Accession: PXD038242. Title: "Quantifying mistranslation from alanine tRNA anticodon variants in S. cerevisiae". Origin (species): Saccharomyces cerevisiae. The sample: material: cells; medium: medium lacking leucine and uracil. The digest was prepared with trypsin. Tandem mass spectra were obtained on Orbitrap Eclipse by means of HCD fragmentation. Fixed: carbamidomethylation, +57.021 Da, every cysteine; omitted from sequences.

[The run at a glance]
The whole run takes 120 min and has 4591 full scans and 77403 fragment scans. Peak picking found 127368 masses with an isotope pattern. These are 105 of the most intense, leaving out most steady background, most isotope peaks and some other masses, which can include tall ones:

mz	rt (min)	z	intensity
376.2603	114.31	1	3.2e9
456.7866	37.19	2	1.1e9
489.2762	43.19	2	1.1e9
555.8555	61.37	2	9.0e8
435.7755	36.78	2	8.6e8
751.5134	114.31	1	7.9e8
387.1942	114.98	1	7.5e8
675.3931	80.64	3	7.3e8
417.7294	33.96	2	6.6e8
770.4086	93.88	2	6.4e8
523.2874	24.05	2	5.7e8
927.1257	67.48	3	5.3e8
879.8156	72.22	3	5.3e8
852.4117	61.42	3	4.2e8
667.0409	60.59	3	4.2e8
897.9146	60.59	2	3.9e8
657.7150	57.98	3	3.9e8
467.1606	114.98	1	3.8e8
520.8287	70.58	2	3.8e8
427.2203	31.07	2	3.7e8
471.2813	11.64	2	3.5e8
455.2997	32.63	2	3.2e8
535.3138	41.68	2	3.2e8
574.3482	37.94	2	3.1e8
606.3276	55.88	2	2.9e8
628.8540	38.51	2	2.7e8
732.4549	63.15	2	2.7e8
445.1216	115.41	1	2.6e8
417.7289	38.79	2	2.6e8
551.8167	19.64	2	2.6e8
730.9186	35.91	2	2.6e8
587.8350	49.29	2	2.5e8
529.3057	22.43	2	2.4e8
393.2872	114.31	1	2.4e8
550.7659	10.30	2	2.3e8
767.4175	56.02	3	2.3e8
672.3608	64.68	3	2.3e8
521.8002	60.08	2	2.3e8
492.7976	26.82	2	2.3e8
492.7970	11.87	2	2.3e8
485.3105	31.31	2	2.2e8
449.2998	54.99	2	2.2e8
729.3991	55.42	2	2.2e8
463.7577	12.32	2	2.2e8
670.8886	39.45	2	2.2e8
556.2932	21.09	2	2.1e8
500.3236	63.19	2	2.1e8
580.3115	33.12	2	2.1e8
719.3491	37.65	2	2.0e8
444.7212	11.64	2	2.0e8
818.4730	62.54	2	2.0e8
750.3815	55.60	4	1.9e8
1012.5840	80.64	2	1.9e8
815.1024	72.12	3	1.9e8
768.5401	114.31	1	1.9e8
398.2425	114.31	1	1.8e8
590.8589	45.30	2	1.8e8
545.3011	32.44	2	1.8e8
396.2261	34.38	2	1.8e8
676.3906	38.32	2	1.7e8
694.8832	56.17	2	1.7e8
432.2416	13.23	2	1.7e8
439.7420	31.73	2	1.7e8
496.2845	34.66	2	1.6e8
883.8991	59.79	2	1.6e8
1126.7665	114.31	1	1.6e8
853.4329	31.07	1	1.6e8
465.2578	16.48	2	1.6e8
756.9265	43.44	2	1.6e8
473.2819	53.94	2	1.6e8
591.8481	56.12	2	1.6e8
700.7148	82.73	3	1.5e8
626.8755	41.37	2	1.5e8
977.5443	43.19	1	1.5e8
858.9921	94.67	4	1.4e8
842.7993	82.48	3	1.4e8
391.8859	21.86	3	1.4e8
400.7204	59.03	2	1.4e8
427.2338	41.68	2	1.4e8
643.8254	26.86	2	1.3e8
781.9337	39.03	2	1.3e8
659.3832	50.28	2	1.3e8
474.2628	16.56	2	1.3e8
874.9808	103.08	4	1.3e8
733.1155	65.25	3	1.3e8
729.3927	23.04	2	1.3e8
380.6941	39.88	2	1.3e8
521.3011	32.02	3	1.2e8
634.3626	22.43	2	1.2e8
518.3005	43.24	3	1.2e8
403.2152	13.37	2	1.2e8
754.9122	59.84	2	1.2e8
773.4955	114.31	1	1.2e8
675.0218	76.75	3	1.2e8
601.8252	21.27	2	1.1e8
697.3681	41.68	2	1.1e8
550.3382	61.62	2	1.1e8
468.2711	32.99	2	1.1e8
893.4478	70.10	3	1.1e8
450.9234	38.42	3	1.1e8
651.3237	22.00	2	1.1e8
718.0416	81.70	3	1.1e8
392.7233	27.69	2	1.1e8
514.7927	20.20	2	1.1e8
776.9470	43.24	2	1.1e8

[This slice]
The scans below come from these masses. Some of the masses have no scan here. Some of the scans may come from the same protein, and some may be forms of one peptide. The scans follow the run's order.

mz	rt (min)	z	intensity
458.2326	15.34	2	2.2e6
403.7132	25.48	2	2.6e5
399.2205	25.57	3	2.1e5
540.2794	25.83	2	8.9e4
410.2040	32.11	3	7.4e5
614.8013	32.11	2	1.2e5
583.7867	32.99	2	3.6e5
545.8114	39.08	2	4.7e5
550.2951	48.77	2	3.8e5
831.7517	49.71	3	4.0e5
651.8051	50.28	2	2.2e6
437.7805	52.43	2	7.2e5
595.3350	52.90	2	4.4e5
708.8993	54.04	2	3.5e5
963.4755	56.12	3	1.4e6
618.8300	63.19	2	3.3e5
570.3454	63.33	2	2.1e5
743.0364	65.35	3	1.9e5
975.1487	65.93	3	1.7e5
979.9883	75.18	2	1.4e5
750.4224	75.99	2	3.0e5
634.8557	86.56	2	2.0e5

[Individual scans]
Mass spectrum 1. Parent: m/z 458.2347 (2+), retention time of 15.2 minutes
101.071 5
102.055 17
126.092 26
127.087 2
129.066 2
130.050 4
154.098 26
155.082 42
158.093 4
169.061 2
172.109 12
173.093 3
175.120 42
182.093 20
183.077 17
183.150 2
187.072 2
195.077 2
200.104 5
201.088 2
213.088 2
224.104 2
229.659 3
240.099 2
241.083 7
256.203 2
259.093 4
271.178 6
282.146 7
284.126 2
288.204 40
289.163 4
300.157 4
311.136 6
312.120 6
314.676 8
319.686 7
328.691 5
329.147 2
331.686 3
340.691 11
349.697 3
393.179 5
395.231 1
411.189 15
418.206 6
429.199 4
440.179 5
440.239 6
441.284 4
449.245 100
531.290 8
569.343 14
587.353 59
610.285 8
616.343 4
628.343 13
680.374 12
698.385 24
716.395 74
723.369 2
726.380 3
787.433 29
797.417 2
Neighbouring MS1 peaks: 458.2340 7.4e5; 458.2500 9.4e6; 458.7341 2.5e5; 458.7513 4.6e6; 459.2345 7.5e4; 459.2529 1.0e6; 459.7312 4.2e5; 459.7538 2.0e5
Possible peptides:
  EGTPLENR 0.90
Source protein: ADP-ribosylation factor GTPase-activating protein GCS1 (GCS1, P35197)
Fragment matches:
a1	102.055
y1-NH3	158.093
b2-H2O	169.061
y1	175.120
b2	187.072
y2	289.163
y5++	314.676
y3	418.206
y4	531.290
y5	628.343

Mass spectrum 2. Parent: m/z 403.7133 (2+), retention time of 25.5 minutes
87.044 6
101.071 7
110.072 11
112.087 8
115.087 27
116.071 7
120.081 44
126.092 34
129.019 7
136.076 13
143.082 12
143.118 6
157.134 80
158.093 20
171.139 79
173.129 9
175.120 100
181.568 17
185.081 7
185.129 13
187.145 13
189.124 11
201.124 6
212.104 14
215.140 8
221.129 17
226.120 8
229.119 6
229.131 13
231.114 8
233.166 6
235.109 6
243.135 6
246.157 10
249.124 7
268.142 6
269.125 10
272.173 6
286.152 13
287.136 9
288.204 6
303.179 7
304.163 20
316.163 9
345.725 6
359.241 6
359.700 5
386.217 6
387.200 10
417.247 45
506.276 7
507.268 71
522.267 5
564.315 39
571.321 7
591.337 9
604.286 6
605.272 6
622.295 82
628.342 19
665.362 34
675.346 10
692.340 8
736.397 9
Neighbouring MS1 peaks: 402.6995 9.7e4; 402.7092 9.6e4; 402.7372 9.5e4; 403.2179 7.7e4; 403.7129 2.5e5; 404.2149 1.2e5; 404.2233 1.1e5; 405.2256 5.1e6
Possible peptides:
  ALDGFQR 0.95
Source protein: Transcription factor tau 131 kDa subunit (TFC4, P33339)
Fragment matches:
immonium Q	101.071
immonium R-NH3	112.087
immonium F	120.081
a2	157.134
y1-NH3	158.093
y1	175.120
b2	185.129
y2-NH3	286.152
y2	303.179
y4	507.268
y5-H2O	604.286
y5-NH3	605.272
y5	622.295

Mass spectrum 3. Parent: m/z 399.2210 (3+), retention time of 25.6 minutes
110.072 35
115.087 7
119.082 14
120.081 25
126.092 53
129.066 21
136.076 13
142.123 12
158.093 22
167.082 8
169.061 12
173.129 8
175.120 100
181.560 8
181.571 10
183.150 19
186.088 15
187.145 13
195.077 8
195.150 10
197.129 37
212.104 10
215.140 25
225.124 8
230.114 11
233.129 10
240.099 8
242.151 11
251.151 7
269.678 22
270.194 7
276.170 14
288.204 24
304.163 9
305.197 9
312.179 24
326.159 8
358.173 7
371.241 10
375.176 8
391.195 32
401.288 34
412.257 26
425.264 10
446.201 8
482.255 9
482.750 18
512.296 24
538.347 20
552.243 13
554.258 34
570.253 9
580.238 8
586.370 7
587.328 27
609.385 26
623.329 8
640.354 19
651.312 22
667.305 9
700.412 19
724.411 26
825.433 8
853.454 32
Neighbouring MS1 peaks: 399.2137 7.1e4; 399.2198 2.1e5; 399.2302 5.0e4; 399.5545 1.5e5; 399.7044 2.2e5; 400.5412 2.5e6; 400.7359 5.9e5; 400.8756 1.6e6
Possible peptides:
  LTQEDAHLIR 0.99
Source protein: Protein phosphatase 2C homolog 4 (PTC4, P38089)
Fragment matches:
immonium H	110.072
y1-NH3	158.093
y1	175.120
a2	187.145
b2-H2O	197.129
int. TQ-H2O	212.104
b2	215.140
int. TQ	230.114
int. HL	251.151
y4++	269.678
y2-H2O	270.194
y2	288.204
y5++	305.197
y3	401.288
y8-H2O++	482.255
y8-NH3++	482.750
y4	538.347
y5	609.385
y6	724.411
y7	853.454

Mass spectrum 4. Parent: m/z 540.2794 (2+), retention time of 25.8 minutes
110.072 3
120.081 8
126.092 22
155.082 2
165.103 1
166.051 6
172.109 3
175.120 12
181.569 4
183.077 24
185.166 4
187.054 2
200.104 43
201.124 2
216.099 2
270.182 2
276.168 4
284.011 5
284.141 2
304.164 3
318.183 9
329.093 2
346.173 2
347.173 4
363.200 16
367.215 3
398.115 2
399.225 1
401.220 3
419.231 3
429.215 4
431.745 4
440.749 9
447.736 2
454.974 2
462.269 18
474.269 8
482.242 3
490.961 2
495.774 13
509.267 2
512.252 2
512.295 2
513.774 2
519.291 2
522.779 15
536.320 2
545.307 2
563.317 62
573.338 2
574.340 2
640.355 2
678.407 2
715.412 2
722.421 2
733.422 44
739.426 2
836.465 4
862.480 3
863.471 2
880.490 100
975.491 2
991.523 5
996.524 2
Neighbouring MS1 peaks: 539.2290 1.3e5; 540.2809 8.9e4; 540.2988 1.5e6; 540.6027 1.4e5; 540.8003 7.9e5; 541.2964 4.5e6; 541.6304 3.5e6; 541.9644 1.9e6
Possible peptides:
  NENSVVYVR 0.90
Source protein: Protein phosphatase 2C homolog 4 (PTC4, P38089)
Fragment matches:
y1	175.120
a2	216.099
y4-NH3	519.291
y4	536.320
y6	722.421
y7	836.465

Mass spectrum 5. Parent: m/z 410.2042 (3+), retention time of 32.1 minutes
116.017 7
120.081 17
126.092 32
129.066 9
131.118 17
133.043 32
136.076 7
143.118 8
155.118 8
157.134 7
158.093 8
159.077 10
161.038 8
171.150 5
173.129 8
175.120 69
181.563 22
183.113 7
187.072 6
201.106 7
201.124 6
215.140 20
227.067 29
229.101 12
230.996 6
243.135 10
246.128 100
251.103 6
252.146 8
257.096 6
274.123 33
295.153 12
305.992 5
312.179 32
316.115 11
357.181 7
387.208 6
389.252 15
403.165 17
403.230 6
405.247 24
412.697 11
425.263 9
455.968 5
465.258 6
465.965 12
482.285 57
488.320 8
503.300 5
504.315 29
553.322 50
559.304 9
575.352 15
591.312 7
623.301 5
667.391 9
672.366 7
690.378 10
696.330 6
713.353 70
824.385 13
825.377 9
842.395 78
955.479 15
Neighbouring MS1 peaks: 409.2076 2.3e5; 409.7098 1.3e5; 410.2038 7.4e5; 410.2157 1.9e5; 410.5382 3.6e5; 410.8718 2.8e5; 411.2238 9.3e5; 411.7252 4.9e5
Possible peptides:
  ICLECAGIHR 0.99
Source protein: ADP-ribosylation factor GTPase-activating protein GCS1 (GCS1, P35197)
Fragment matches:
int. AG	129.066
immonium C(cam)	133.043
y1-NH3	158.093
y1	175.120
int. LE-CO	215.140
int. LE	243.135
a2	246.128
b2	274.123
y2-NH3	295.153
y2	312.179
y6++	357.181
b3	387.208
int. CLE	403.165
y7-H2O++	412.697
y3	425.263
y4-NH3	465.258
y4	482.285
y5	553.322
y6-NH3	696.330
y6	713.353
y7-H2O	824.385
y7-NH3	825.377
y7	842.395
y8	955.479

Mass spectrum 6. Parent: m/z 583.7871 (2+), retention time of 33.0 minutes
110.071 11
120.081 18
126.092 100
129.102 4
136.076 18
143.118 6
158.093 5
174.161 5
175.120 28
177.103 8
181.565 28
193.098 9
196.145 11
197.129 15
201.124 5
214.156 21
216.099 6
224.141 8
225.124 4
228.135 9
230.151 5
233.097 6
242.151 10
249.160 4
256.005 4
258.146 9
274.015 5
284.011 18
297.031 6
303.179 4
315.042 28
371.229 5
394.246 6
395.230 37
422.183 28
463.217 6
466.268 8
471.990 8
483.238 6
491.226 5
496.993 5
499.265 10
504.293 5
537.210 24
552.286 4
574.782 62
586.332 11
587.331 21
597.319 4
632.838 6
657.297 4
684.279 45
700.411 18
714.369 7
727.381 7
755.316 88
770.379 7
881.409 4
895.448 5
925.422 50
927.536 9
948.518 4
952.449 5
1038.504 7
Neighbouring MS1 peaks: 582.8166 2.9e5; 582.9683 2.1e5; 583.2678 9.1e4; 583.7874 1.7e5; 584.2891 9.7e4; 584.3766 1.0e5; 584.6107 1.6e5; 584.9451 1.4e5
Possible peptides:
  QLK(+42.01)AFDSCR 0.99
Source protein: Transcription factor tau 131 kDa subunit (TFC4, P33339)
Fragment matches:
immonium F	120.081
immonium K(ac)-NH3	126.092
immonium K(ac)	143.118
y1-NH3	158.093
y1	175.120
a2	214.156
b2-H2O	224.141
b2-NH3	225.124
b2	242.151
b3-H2O	394.246
b3-NH3	395.230
y3	422.183
y7++	463.217
b4-NH3	466.268
y4	537.210
p-H2O++	574.782
y5	684.279
b6-H2O	727.381
y6	755.316
y7	925.422
y8	1038.504

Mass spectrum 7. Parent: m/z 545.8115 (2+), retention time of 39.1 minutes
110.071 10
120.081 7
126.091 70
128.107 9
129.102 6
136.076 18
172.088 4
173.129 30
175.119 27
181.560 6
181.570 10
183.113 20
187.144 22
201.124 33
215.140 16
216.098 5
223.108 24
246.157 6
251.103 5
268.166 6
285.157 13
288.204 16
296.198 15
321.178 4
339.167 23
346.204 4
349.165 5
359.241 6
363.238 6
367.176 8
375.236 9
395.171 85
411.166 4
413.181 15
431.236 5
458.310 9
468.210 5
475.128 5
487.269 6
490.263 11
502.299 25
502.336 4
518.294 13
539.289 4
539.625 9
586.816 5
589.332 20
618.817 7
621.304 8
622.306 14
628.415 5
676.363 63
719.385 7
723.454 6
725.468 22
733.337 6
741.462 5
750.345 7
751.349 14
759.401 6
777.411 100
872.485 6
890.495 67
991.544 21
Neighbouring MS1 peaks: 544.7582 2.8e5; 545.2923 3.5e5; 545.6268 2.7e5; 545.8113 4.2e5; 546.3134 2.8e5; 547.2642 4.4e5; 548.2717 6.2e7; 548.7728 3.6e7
Possible peptides:
  VTLTSATELR 0.99
Source protein: Transcription factor tau 131 kDa subunit (TFC4, P33339)
Fragment matches:
a2	173.129
y1	175.119
b2-H2O	183.113
int. TL-CO	187.144
b2	201.124
int. TL	215.140
y2	288.204
b3-H2O	296.198
y9-H2O++	487.269
y4	518.294
y5	589.332
y6	676.363
y7-H2O	759.401
y7	777.411
y8-H2O	872.485
y8	890.495
y9	991.544

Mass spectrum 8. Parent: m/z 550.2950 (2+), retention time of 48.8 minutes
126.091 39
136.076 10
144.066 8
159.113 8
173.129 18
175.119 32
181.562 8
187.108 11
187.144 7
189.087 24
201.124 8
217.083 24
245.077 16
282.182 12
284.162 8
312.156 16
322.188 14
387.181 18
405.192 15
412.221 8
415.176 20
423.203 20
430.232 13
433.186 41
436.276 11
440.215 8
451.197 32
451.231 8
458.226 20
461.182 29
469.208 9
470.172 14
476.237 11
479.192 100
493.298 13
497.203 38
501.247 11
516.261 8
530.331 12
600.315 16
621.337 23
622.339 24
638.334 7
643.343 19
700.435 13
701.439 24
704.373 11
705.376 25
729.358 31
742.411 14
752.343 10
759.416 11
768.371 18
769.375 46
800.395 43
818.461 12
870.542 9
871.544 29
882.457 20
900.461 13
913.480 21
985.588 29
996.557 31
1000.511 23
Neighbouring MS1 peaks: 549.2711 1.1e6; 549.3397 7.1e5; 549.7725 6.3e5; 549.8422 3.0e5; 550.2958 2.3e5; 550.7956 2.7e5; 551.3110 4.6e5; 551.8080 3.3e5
Possible peptides:
  VSLAEVYYR 0.99
Source protein: Transcription factor tau 131 kDa subunit (TFC4, P33339)
Fragment matches:
immonium Y	136.076
a2	159.113
y1	175.119
b2	187.108
b3-H2O	282.182
y3	501.247
y4	600.315
y5	729.358
y6	800.395
y7	913.480
y8	1000.511

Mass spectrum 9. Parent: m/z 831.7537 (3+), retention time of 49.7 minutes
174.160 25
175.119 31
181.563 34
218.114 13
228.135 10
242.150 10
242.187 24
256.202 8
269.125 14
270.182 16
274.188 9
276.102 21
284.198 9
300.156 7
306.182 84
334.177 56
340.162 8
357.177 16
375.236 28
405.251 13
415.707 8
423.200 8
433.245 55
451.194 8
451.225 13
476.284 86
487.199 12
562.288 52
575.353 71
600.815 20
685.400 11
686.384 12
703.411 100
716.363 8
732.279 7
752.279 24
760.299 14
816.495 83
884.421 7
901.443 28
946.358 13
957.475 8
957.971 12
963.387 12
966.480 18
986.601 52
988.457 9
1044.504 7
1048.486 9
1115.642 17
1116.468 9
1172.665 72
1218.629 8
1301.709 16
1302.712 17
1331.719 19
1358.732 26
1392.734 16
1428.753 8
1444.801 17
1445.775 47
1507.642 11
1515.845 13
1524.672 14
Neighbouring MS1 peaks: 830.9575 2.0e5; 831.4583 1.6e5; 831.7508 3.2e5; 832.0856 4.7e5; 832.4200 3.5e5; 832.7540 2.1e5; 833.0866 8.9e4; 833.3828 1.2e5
Possible peptides: no peptide assigned

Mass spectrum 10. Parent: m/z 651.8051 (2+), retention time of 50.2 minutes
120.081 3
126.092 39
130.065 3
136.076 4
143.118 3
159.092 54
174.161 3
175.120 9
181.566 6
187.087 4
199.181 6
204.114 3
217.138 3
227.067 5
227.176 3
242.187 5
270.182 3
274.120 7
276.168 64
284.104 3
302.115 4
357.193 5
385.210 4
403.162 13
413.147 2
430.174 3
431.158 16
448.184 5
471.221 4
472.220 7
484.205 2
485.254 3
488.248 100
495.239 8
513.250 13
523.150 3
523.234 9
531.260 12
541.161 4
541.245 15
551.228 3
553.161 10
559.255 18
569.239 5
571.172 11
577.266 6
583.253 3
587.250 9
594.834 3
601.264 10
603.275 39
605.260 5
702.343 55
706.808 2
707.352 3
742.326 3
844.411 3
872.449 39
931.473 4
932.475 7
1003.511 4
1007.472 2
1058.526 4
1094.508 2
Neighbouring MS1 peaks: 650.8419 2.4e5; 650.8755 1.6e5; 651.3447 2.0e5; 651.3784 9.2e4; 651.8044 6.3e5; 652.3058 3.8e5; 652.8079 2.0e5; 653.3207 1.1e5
Possible peptides:
  (+42.01)-SDWK(+42.01)VDPDTR 0.99
Source protein: ADP-ribosylation factor GTPase-activating protein GCS1 (GCS1, P35197)
Fragment matches:
immonium K(ac)-NH3	126.092
immonium K(ac)	143.118
immonium W	159.092
y1	175.120
b2-H2O	227.067
int. K(+42.01)V-CO	242.187
int. K(+42.01)V	270.182
int. DW-CO	274.120
y2	276.168
int. DW	302.115
int. WK(+42.01)	357.193
int. K(+42.01)VD	385.210
a3	403.162
b3-H2O	413.147
b3	431.158
y4-NH3	471.221
int. DWK(+42.01)	472.220
y4	488.248
b4-H2O	583.253
b4	601.264
y5	603.275
y6	702.343
y7	872.449
y8	1058.526

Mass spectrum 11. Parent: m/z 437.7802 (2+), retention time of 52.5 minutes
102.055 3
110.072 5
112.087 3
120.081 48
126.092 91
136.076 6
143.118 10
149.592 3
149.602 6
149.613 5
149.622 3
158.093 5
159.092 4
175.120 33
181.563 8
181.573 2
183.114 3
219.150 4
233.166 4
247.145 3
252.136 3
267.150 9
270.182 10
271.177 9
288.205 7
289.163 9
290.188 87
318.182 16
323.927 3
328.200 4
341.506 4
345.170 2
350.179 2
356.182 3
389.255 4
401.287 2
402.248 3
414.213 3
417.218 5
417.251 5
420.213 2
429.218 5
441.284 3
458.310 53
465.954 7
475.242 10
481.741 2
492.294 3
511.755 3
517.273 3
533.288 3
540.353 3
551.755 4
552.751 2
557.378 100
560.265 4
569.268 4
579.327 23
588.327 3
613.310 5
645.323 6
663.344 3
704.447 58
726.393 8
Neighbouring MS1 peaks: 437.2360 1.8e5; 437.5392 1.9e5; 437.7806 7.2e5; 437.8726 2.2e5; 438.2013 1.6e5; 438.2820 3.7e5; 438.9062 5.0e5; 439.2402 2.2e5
Possible peptides:
  K(+42.01)FVGILR 0.99
Source protein: Transcription factor tau 131 kDa subunit (TFC4, P33339)
Fragment matches:
immonium R-NH3	112.087
immonium F	120.081
immonium K(ac)-NH3	126.092
a1	143.118
y1-NH3	158.093
y1	175.120
int. FV-CO	219.150
int. FV	247.145
int. VGI	270.182
y2-NH3	271.177
y2	288.205
a2	290.188
b2	318.182
a3	389.255
y3	401.287
b3	417.251
y4-NH3	441.284
y4	458.310
y5-NH3	540.353
y5	557.378
y6	704.447

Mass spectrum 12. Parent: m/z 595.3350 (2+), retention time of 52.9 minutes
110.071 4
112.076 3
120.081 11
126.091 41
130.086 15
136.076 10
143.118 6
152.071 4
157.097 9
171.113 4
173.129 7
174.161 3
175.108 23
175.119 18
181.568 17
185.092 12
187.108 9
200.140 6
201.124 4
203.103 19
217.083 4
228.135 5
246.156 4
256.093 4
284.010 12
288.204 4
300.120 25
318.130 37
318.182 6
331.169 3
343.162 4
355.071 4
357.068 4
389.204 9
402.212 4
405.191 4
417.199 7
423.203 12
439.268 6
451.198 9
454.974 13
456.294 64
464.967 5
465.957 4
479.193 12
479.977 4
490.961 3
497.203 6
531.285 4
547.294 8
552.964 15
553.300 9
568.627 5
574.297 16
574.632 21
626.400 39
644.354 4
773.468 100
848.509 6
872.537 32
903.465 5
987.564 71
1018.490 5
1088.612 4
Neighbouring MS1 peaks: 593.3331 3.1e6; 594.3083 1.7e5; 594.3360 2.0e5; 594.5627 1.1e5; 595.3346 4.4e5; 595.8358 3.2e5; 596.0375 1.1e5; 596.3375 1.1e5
Possible peptides:
  TTDVFK(+42.01)PLAR 0.99
Source protein: Transcription factor tau 131 kDa subunit (TFC4, P33339)
Fragment matches:
immonium F	120.081
immonium K(ac)-NH3	126.091
immonium K(ac)	143.118
a2	175.108
y1	175.119
b2-H2O	185.092
b2	203.103
int. TD	217.083
y2	246.156
b3-H2O	300.120
b3	318.130
int. FK(+42.01)	318.182
a4	389.204
b4	417.199
y4-NH3	439.268
y4	456.294
y5	626.400
y6	773.468
y7	872.537
y8	987.564
y9	1088.612

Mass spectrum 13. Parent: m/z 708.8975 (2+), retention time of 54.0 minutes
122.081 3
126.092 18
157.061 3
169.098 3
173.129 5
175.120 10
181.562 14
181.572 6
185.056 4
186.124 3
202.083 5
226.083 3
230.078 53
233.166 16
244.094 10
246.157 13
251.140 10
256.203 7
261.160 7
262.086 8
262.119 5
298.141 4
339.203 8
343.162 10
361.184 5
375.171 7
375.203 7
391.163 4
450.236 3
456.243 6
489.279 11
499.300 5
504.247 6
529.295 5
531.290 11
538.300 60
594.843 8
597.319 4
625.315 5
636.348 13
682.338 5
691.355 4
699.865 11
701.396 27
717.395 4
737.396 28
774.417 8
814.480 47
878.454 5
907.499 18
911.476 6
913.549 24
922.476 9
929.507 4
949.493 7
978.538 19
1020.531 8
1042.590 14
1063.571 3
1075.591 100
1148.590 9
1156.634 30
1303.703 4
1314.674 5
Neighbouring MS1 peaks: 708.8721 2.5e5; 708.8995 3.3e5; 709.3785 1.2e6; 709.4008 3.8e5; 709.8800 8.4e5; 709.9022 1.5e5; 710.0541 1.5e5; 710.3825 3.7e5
Possible peptides:
  LFNEVIK(+42.01)K(+42.01)DAR 0.90
Source protein: Transcription factor tau 131 kDa subunit (TFC4, P33339)
Fragment matches:
immonium K(ac)-NH3	126.092
y1	175.120
a2	233.166
y2	246.157
b2	261.160
int. NEV	343.162
y3	361.184
b3	375.203
int. FNE	391.163
int. K(+42.01)K(+42.01)D	456.243
b4	504.247
y4	531.290
y5	701.396
y6	814.480
y7	913.549
y8	1042.590
y9	1156.634
y10	1303.703

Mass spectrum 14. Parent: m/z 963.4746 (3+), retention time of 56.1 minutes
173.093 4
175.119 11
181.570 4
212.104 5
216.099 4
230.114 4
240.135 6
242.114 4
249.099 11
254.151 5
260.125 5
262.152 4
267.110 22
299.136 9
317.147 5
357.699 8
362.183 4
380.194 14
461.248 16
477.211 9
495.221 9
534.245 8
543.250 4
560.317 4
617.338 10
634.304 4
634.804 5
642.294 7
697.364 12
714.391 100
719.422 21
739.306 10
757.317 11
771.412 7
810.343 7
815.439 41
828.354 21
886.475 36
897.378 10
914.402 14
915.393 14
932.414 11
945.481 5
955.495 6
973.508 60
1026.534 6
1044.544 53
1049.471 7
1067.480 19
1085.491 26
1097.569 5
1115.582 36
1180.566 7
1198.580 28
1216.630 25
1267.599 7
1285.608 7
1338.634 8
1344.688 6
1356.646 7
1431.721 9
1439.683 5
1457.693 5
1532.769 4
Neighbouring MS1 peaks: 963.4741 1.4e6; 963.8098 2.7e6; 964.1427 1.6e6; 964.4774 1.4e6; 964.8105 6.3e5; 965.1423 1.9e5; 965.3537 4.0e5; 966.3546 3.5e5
Possible peptides:
  EHLDFDASK(+42.01)LSATSQTAASATPGVAQSR 0.99
Source protein: ADP-ribosylation factor GTPase-activating protein GCS1 (GCS1, P35197)
Fragment matches:
int. AT	173.093
y1	175.119
int. QT-H2O	212.104
int. SQ	216.099
int. QT	230.114
int. SAT-H2O	242.114
b2-H2O	249.099
int. PGV	254.151
int. SAT	260.125
y2	262.152
b2	267.110
int. TSQ-H2O	299.136
int. TSQ	317.147
y7++	357.699
b3-H2O	362.183
b3	380.194
y4	461.248
b4-H2O	477.211
b4	495.221
b9-H2O++	534.245
b9++	543.250
y5	560.317
y6	617.338
b11-H2O++	634.304
b11-H2O++ M+1	634.804
b5	642.294
y7-NH3	697.364
y7	714.391
b6-H2O	739.306
b6	757.317
b7-H2O	810.343
y8	815.439
b7	828.354
y9	886.475
b8-H2O	897.378
b8	915.393
y10-H2O	955.495
y10	973.508
y11-H2O	1026.534
y11	1044.544
b9-H2O	1067.480
b9	1085.491
y12-H2O	1097.569
y12	1115.582
b10-H2O	1180.566
b10	1198.580
y13	1216.630
b11-H2O	1267.599
b11	1285.608
b12-H2O	1338.634
y14	1344.688
b12	1356.646
y15	1431.721
b13-H2O	1439.683
b13	1457.693
y16	1532.769

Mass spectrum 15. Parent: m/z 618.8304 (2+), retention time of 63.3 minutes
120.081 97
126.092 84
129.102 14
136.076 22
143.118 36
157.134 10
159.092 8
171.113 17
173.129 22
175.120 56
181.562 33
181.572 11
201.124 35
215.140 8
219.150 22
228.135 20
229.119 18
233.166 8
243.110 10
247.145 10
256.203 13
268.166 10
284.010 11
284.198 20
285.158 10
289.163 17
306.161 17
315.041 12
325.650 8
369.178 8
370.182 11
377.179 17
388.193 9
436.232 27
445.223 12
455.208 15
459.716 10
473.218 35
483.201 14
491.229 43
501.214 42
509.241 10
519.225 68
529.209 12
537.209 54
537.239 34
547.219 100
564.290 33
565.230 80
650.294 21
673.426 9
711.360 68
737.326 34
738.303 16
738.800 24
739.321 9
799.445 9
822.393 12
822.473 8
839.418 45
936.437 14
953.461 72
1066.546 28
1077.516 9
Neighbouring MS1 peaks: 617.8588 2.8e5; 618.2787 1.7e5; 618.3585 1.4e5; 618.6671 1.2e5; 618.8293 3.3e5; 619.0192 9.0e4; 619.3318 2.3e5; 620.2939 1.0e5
Possible peptides:
  GLLNQFQFNR 0.99
Source protein: Transcription factor tau 131 kDa subunit (TFC4, P33339)
Fragment matches:
immonium F	120.081
a2	143.118
b2	171.113
y1	175.120
a3	256.203
b3	284.198
y2	289.163
y3	436.232
y4	564.290
y5	711.360
y6-NH3	822.393
y6	839.418
y7-NH3	936.437
y7	953.461
y8	1066.546

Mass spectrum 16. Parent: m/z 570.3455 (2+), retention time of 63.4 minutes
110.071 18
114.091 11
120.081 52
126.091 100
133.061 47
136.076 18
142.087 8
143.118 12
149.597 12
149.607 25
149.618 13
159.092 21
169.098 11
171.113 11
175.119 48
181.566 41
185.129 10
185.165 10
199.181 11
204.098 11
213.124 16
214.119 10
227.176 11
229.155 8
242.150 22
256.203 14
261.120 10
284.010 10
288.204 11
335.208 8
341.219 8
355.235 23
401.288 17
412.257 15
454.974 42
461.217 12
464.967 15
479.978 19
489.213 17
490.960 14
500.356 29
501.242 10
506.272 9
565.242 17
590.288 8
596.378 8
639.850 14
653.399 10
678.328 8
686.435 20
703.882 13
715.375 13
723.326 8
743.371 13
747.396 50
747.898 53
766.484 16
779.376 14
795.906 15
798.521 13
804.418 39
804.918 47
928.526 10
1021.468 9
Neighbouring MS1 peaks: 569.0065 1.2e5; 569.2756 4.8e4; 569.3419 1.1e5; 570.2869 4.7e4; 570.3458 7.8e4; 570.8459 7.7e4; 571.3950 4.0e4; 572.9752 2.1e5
Possible peptides:
  LLQLQK(+42.01)IGAN 0.90
Source protein: ADP-ribosylation factor GTPase-activating protein GCS1 (GCS1, P35197)
Fragment matches:
immonium K(ac)-NH3	126.091
y1	133.061
immonium K(ac)	143.118
a2	199.181
y2	204.098
b2	227.176
y3	261.120
b3	355.235
b5	596.378
b6	766.484

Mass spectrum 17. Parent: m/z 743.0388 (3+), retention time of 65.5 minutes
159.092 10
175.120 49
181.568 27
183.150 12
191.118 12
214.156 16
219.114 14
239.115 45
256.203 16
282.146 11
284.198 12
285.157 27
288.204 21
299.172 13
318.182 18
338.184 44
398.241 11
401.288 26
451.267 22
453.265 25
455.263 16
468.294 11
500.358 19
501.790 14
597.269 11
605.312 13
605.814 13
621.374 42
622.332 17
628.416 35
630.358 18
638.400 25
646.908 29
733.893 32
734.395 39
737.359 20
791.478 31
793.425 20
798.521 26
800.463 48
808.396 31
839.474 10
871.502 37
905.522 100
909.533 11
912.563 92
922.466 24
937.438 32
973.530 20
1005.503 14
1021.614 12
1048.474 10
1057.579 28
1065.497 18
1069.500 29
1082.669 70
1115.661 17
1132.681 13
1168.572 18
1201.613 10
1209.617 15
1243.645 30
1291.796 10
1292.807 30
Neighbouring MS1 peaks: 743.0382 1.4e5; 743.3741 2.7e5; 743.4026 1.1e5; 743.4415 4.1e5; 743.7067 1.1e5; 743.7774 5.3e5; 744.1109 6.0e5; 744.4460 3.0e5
Possible peptides:
  K(+42.01)SLYTDLEK(+42.01)QEADYNLGR 0.35
Source protein: Transcription factor tau 131 kDa subunit (TFC4, P33339), if the peptide is right
Fragment matches:
y1	175.120
y5	622.332
y6	737.359
y7	808.396
y8	937.438
y9-NH3	1048.474
y9	1065.497

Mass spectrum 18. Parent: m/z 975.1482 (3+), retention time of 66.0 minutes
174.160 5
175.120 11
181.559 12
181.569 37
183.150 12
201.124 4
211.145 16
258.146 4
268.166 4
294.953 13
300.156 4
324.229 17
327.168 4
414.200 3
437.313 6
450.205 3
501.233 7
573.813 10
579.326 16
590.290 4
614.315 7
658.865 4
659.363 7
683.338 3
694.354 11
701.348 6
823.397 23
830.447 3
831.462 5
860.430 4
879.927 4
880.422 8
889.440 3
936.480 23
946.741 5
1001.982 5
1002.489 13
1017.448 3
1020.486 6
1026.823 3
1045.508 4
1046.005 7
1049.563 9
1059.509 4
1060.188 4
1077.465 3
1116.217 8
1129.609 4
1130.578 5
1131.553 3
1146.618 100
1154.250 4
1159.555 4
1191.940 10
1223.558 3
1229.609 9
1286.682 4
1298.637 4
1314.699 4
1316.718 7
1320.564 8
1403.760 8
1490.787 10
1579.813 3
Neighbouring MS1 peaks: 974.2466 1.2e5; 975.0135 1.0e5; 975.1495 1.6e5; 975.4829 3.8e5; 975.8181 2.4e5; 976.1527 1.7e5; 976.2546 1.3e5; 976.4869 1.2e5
Possible peptides:
  ISNEK(+42.01)SSNDTSDISSK(+42.01)PLLEDSK(+42.01)FR 0.90
Source protein: Transcription factor tau 131 kDa subunit (TFC4, P33339)
Fragment matches:
y1	175.120
int. PL-CO	183.150
b2	201.124
int. PL	211.145
int. K(+42.01)S	258.146
int. K(+42.01)P	268.166
int. EK(+42.01)	300.156
int. PLL	324.229
int. NEK(+42.01)	414.200
int. SNEK(+42.01)	501.233
y9++	573.813
y4	579.326
b5	614.315
y10++	658.865
b6-H2O	683.338
y5	694.354
b6	701.348
y6	823.397
y7	936.480
b9	1017.448
y8	1049.563
y9	1146.618
y10	1316.718
b12	1320.564
y11	1403.760
y12	1490.787

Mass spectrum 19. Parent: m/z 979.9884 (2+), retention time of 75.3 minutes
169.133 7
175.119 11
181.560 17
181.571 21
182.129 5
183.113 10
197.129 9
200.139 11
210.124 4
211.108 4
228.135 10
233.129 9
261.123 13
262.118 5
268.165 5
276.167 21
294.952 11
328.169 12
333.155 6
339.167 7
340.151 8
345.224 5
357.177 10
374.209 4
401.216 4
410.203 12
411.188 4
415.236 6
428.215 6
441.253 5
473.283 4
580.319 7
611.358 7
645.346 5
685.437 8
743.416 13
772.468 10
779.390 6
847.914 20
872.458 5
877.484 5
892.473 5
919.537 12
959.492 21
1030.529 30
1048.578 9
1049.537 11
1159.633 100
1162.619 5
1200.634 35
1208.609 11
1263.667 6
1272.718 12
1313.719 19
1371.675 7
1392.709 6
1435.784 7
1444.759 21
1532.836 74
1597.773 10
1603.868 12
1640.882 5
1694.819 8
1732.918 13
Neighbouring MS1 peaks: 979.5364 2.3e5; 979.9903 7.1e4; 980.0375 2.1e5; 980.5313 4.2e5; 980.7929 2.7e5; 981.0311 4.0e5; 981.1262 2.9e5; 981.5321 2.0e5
Possible peptides:
  NFAAYETLGDIYQLQGR 0.90
Source protein: Transcription factor tau 131 kDa subunit (TFC4, P33339)
Fragment matches:
y1	175.119
b2	262.118
b3	333.155
y4	473.283
y7	877.484
y9	1049.537
y10	1162.619
y11	1263.667
y12	1392.709

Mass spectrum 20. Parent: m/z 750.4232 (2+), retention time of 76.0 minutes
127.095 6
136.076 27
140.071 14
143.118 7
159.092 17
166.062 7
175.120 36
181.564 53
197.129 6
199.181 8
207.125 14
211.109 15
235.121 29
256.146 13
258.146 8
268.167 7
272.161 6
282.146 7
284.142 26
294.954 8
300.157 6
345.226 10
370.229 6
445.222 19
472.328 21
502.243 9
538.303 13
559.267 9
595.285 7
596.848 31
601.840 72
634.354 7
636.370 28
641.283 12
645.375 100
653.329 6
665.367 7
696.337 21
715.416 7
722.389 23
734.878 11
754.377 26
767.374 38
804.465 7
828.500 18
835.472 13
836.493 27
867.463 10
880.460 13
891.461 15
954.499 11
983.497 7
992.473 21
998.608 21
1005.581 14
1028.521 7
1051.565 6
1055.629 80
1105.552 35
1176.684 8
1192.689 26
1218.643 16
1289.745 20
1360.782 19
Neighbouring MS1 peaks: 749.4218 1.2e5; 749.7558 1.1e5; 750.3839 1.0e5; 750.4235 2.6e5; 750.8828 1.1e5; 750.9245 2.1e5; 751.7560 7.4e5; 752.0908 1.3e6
Possible peptides:
  (+42.01)-PAPHGGILQDLIAR 0.99
Source protein: Sulfate adenylyltransferase (MET3, P08536)
Fragment matches:
b1	140.071
y1	175.120
int. PH-CO	207.125
b2	211.109
int. PH	235.121
b4	445.222
y4	472.328
b5	502.243
b6	559.267
y11++	596.848
y12-H2O++	636.370
y12++	645.375
y6	715.416
y7	828.500
y9	998.608
b10	1028.521
y10	1055.629
y11	1192.689
y12	1289.745
y13	1360.782

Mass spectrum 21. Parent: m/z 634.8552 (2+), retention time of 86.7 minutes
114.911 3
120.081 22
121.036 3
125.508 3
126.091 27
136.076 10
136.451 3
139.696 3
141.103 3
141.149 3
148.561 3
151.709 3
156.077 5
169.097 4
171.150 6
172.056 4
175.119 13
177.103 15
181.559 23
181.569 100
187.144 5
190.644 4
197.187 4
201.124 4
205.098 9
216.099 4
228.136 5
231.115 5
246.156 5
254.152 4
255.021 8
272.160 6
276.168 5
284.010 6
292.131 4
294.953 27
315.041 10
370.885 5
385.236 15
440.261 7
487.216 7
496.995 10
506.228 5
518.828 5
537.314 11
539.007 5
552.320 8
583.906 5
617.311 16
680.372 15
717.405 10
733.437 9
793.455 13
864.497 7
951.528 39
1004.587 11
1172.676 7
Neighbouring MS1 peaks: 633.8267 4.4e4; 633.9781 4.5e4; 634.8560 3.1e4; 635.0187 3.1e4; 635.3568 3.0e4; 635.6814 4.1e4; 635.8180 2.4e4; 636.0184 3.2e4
Possible peptides:
  GFLSALQYLTR 0.99
Source protein: Transcription factor tau 131 kDa subunit (TFC4, P33339)
Fragment matches:
immonium F	120.081
immonium Y	136.076
y1	175.119
a2	177.103
b2	205.098
int. LSA-H2O	254.152
int. LSA	272.160
y2	276.168
y4	552.320
y5	680.372
b7	717.405
y6	793.455
y7	864.497
y8	951.528

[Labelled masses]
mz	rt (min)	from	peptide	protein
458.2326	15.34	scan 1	EGTPLENR	GCS1
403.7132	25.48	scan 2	ALDGFQR	TFC4
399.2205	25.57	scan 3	LTQEDAHLIR	PTC4
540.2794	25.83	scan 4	NENSVVYVR	PTC4
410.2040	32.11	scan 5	ICLECAGIHR	GCS1
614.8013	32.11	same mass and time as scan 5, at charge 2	ICLECAGIHR	GCS1
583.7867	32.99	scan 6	QLK(+42.01)AFDSCR	TFC4
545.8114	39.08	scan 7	VTLTSATELR	TFC4
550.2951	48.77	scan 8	VSLAEVYYR	TFC4
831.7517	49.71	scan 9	unassigned	-
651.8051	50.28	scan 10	(+42.01)-SDWK(+42.01)VDPDTR	GCS1
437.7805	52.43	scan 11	K(+42.01)FVGILR	TFC4
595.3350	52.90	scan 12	TTDVFK(+42.01)PLAR	TFC4
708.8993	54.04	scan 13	LFNEVIK(+42.01)K(+42.01)DAR	TFC4
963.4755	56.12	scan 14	EHLDFDASK(+42.01)LSATSQTAASATPGVAQSR	GCS1
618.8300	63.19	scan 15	GLLNQFQFNR	TFC4
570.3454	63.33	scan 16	LLQLQK(+42.01)IGAN	GCS1
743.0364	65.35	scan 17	K(+42.01)SLYTDLEK(+42.01)QEADYNLGR (only a guess)	TFC4, if the peptide is right
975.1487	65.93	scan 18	ISNEK(+42.01)SSNDTSDISSK(+42.01)PLLEDSK(+42.01)FR	TFC4
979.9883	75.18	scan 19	NFAAYETLGDIYQLQGR	TFC4
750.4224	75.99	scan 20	(+42.01)-PAPHGGILQDLIAR	MET3
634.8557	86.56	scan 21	GFLSALQYLTR	TFC4

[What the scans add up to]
- Scans 1, 5, 10, 14 and 16: 5 peptides of ADP-ribosylation factor GTPase-activating protein GCS1 (GCS1, P35197). These scans cover residues 2-11, 14-23, 45-54 and 131-166 of its 352 residues.
- Scans 2, 6, 7, 8, 11, 12, 13, 15, 18, 19 and 21: 11 peptides of Transcription factor tau 131 kDa subunit (TFC4, P33339). These scans cover residues 150-177, 249-255, 501-510, 540-548, 577-601, 678-684, 719-728, 801-810, 842-850 and 890-900 of its 1025 residues. Scan 17 may belong here too.
- Scans 3 and 4: 2 peptides of Protein phosphatase 2C homolog 4 (PTC4, P38089). These scans cover residues 44-62 of its 393 residues.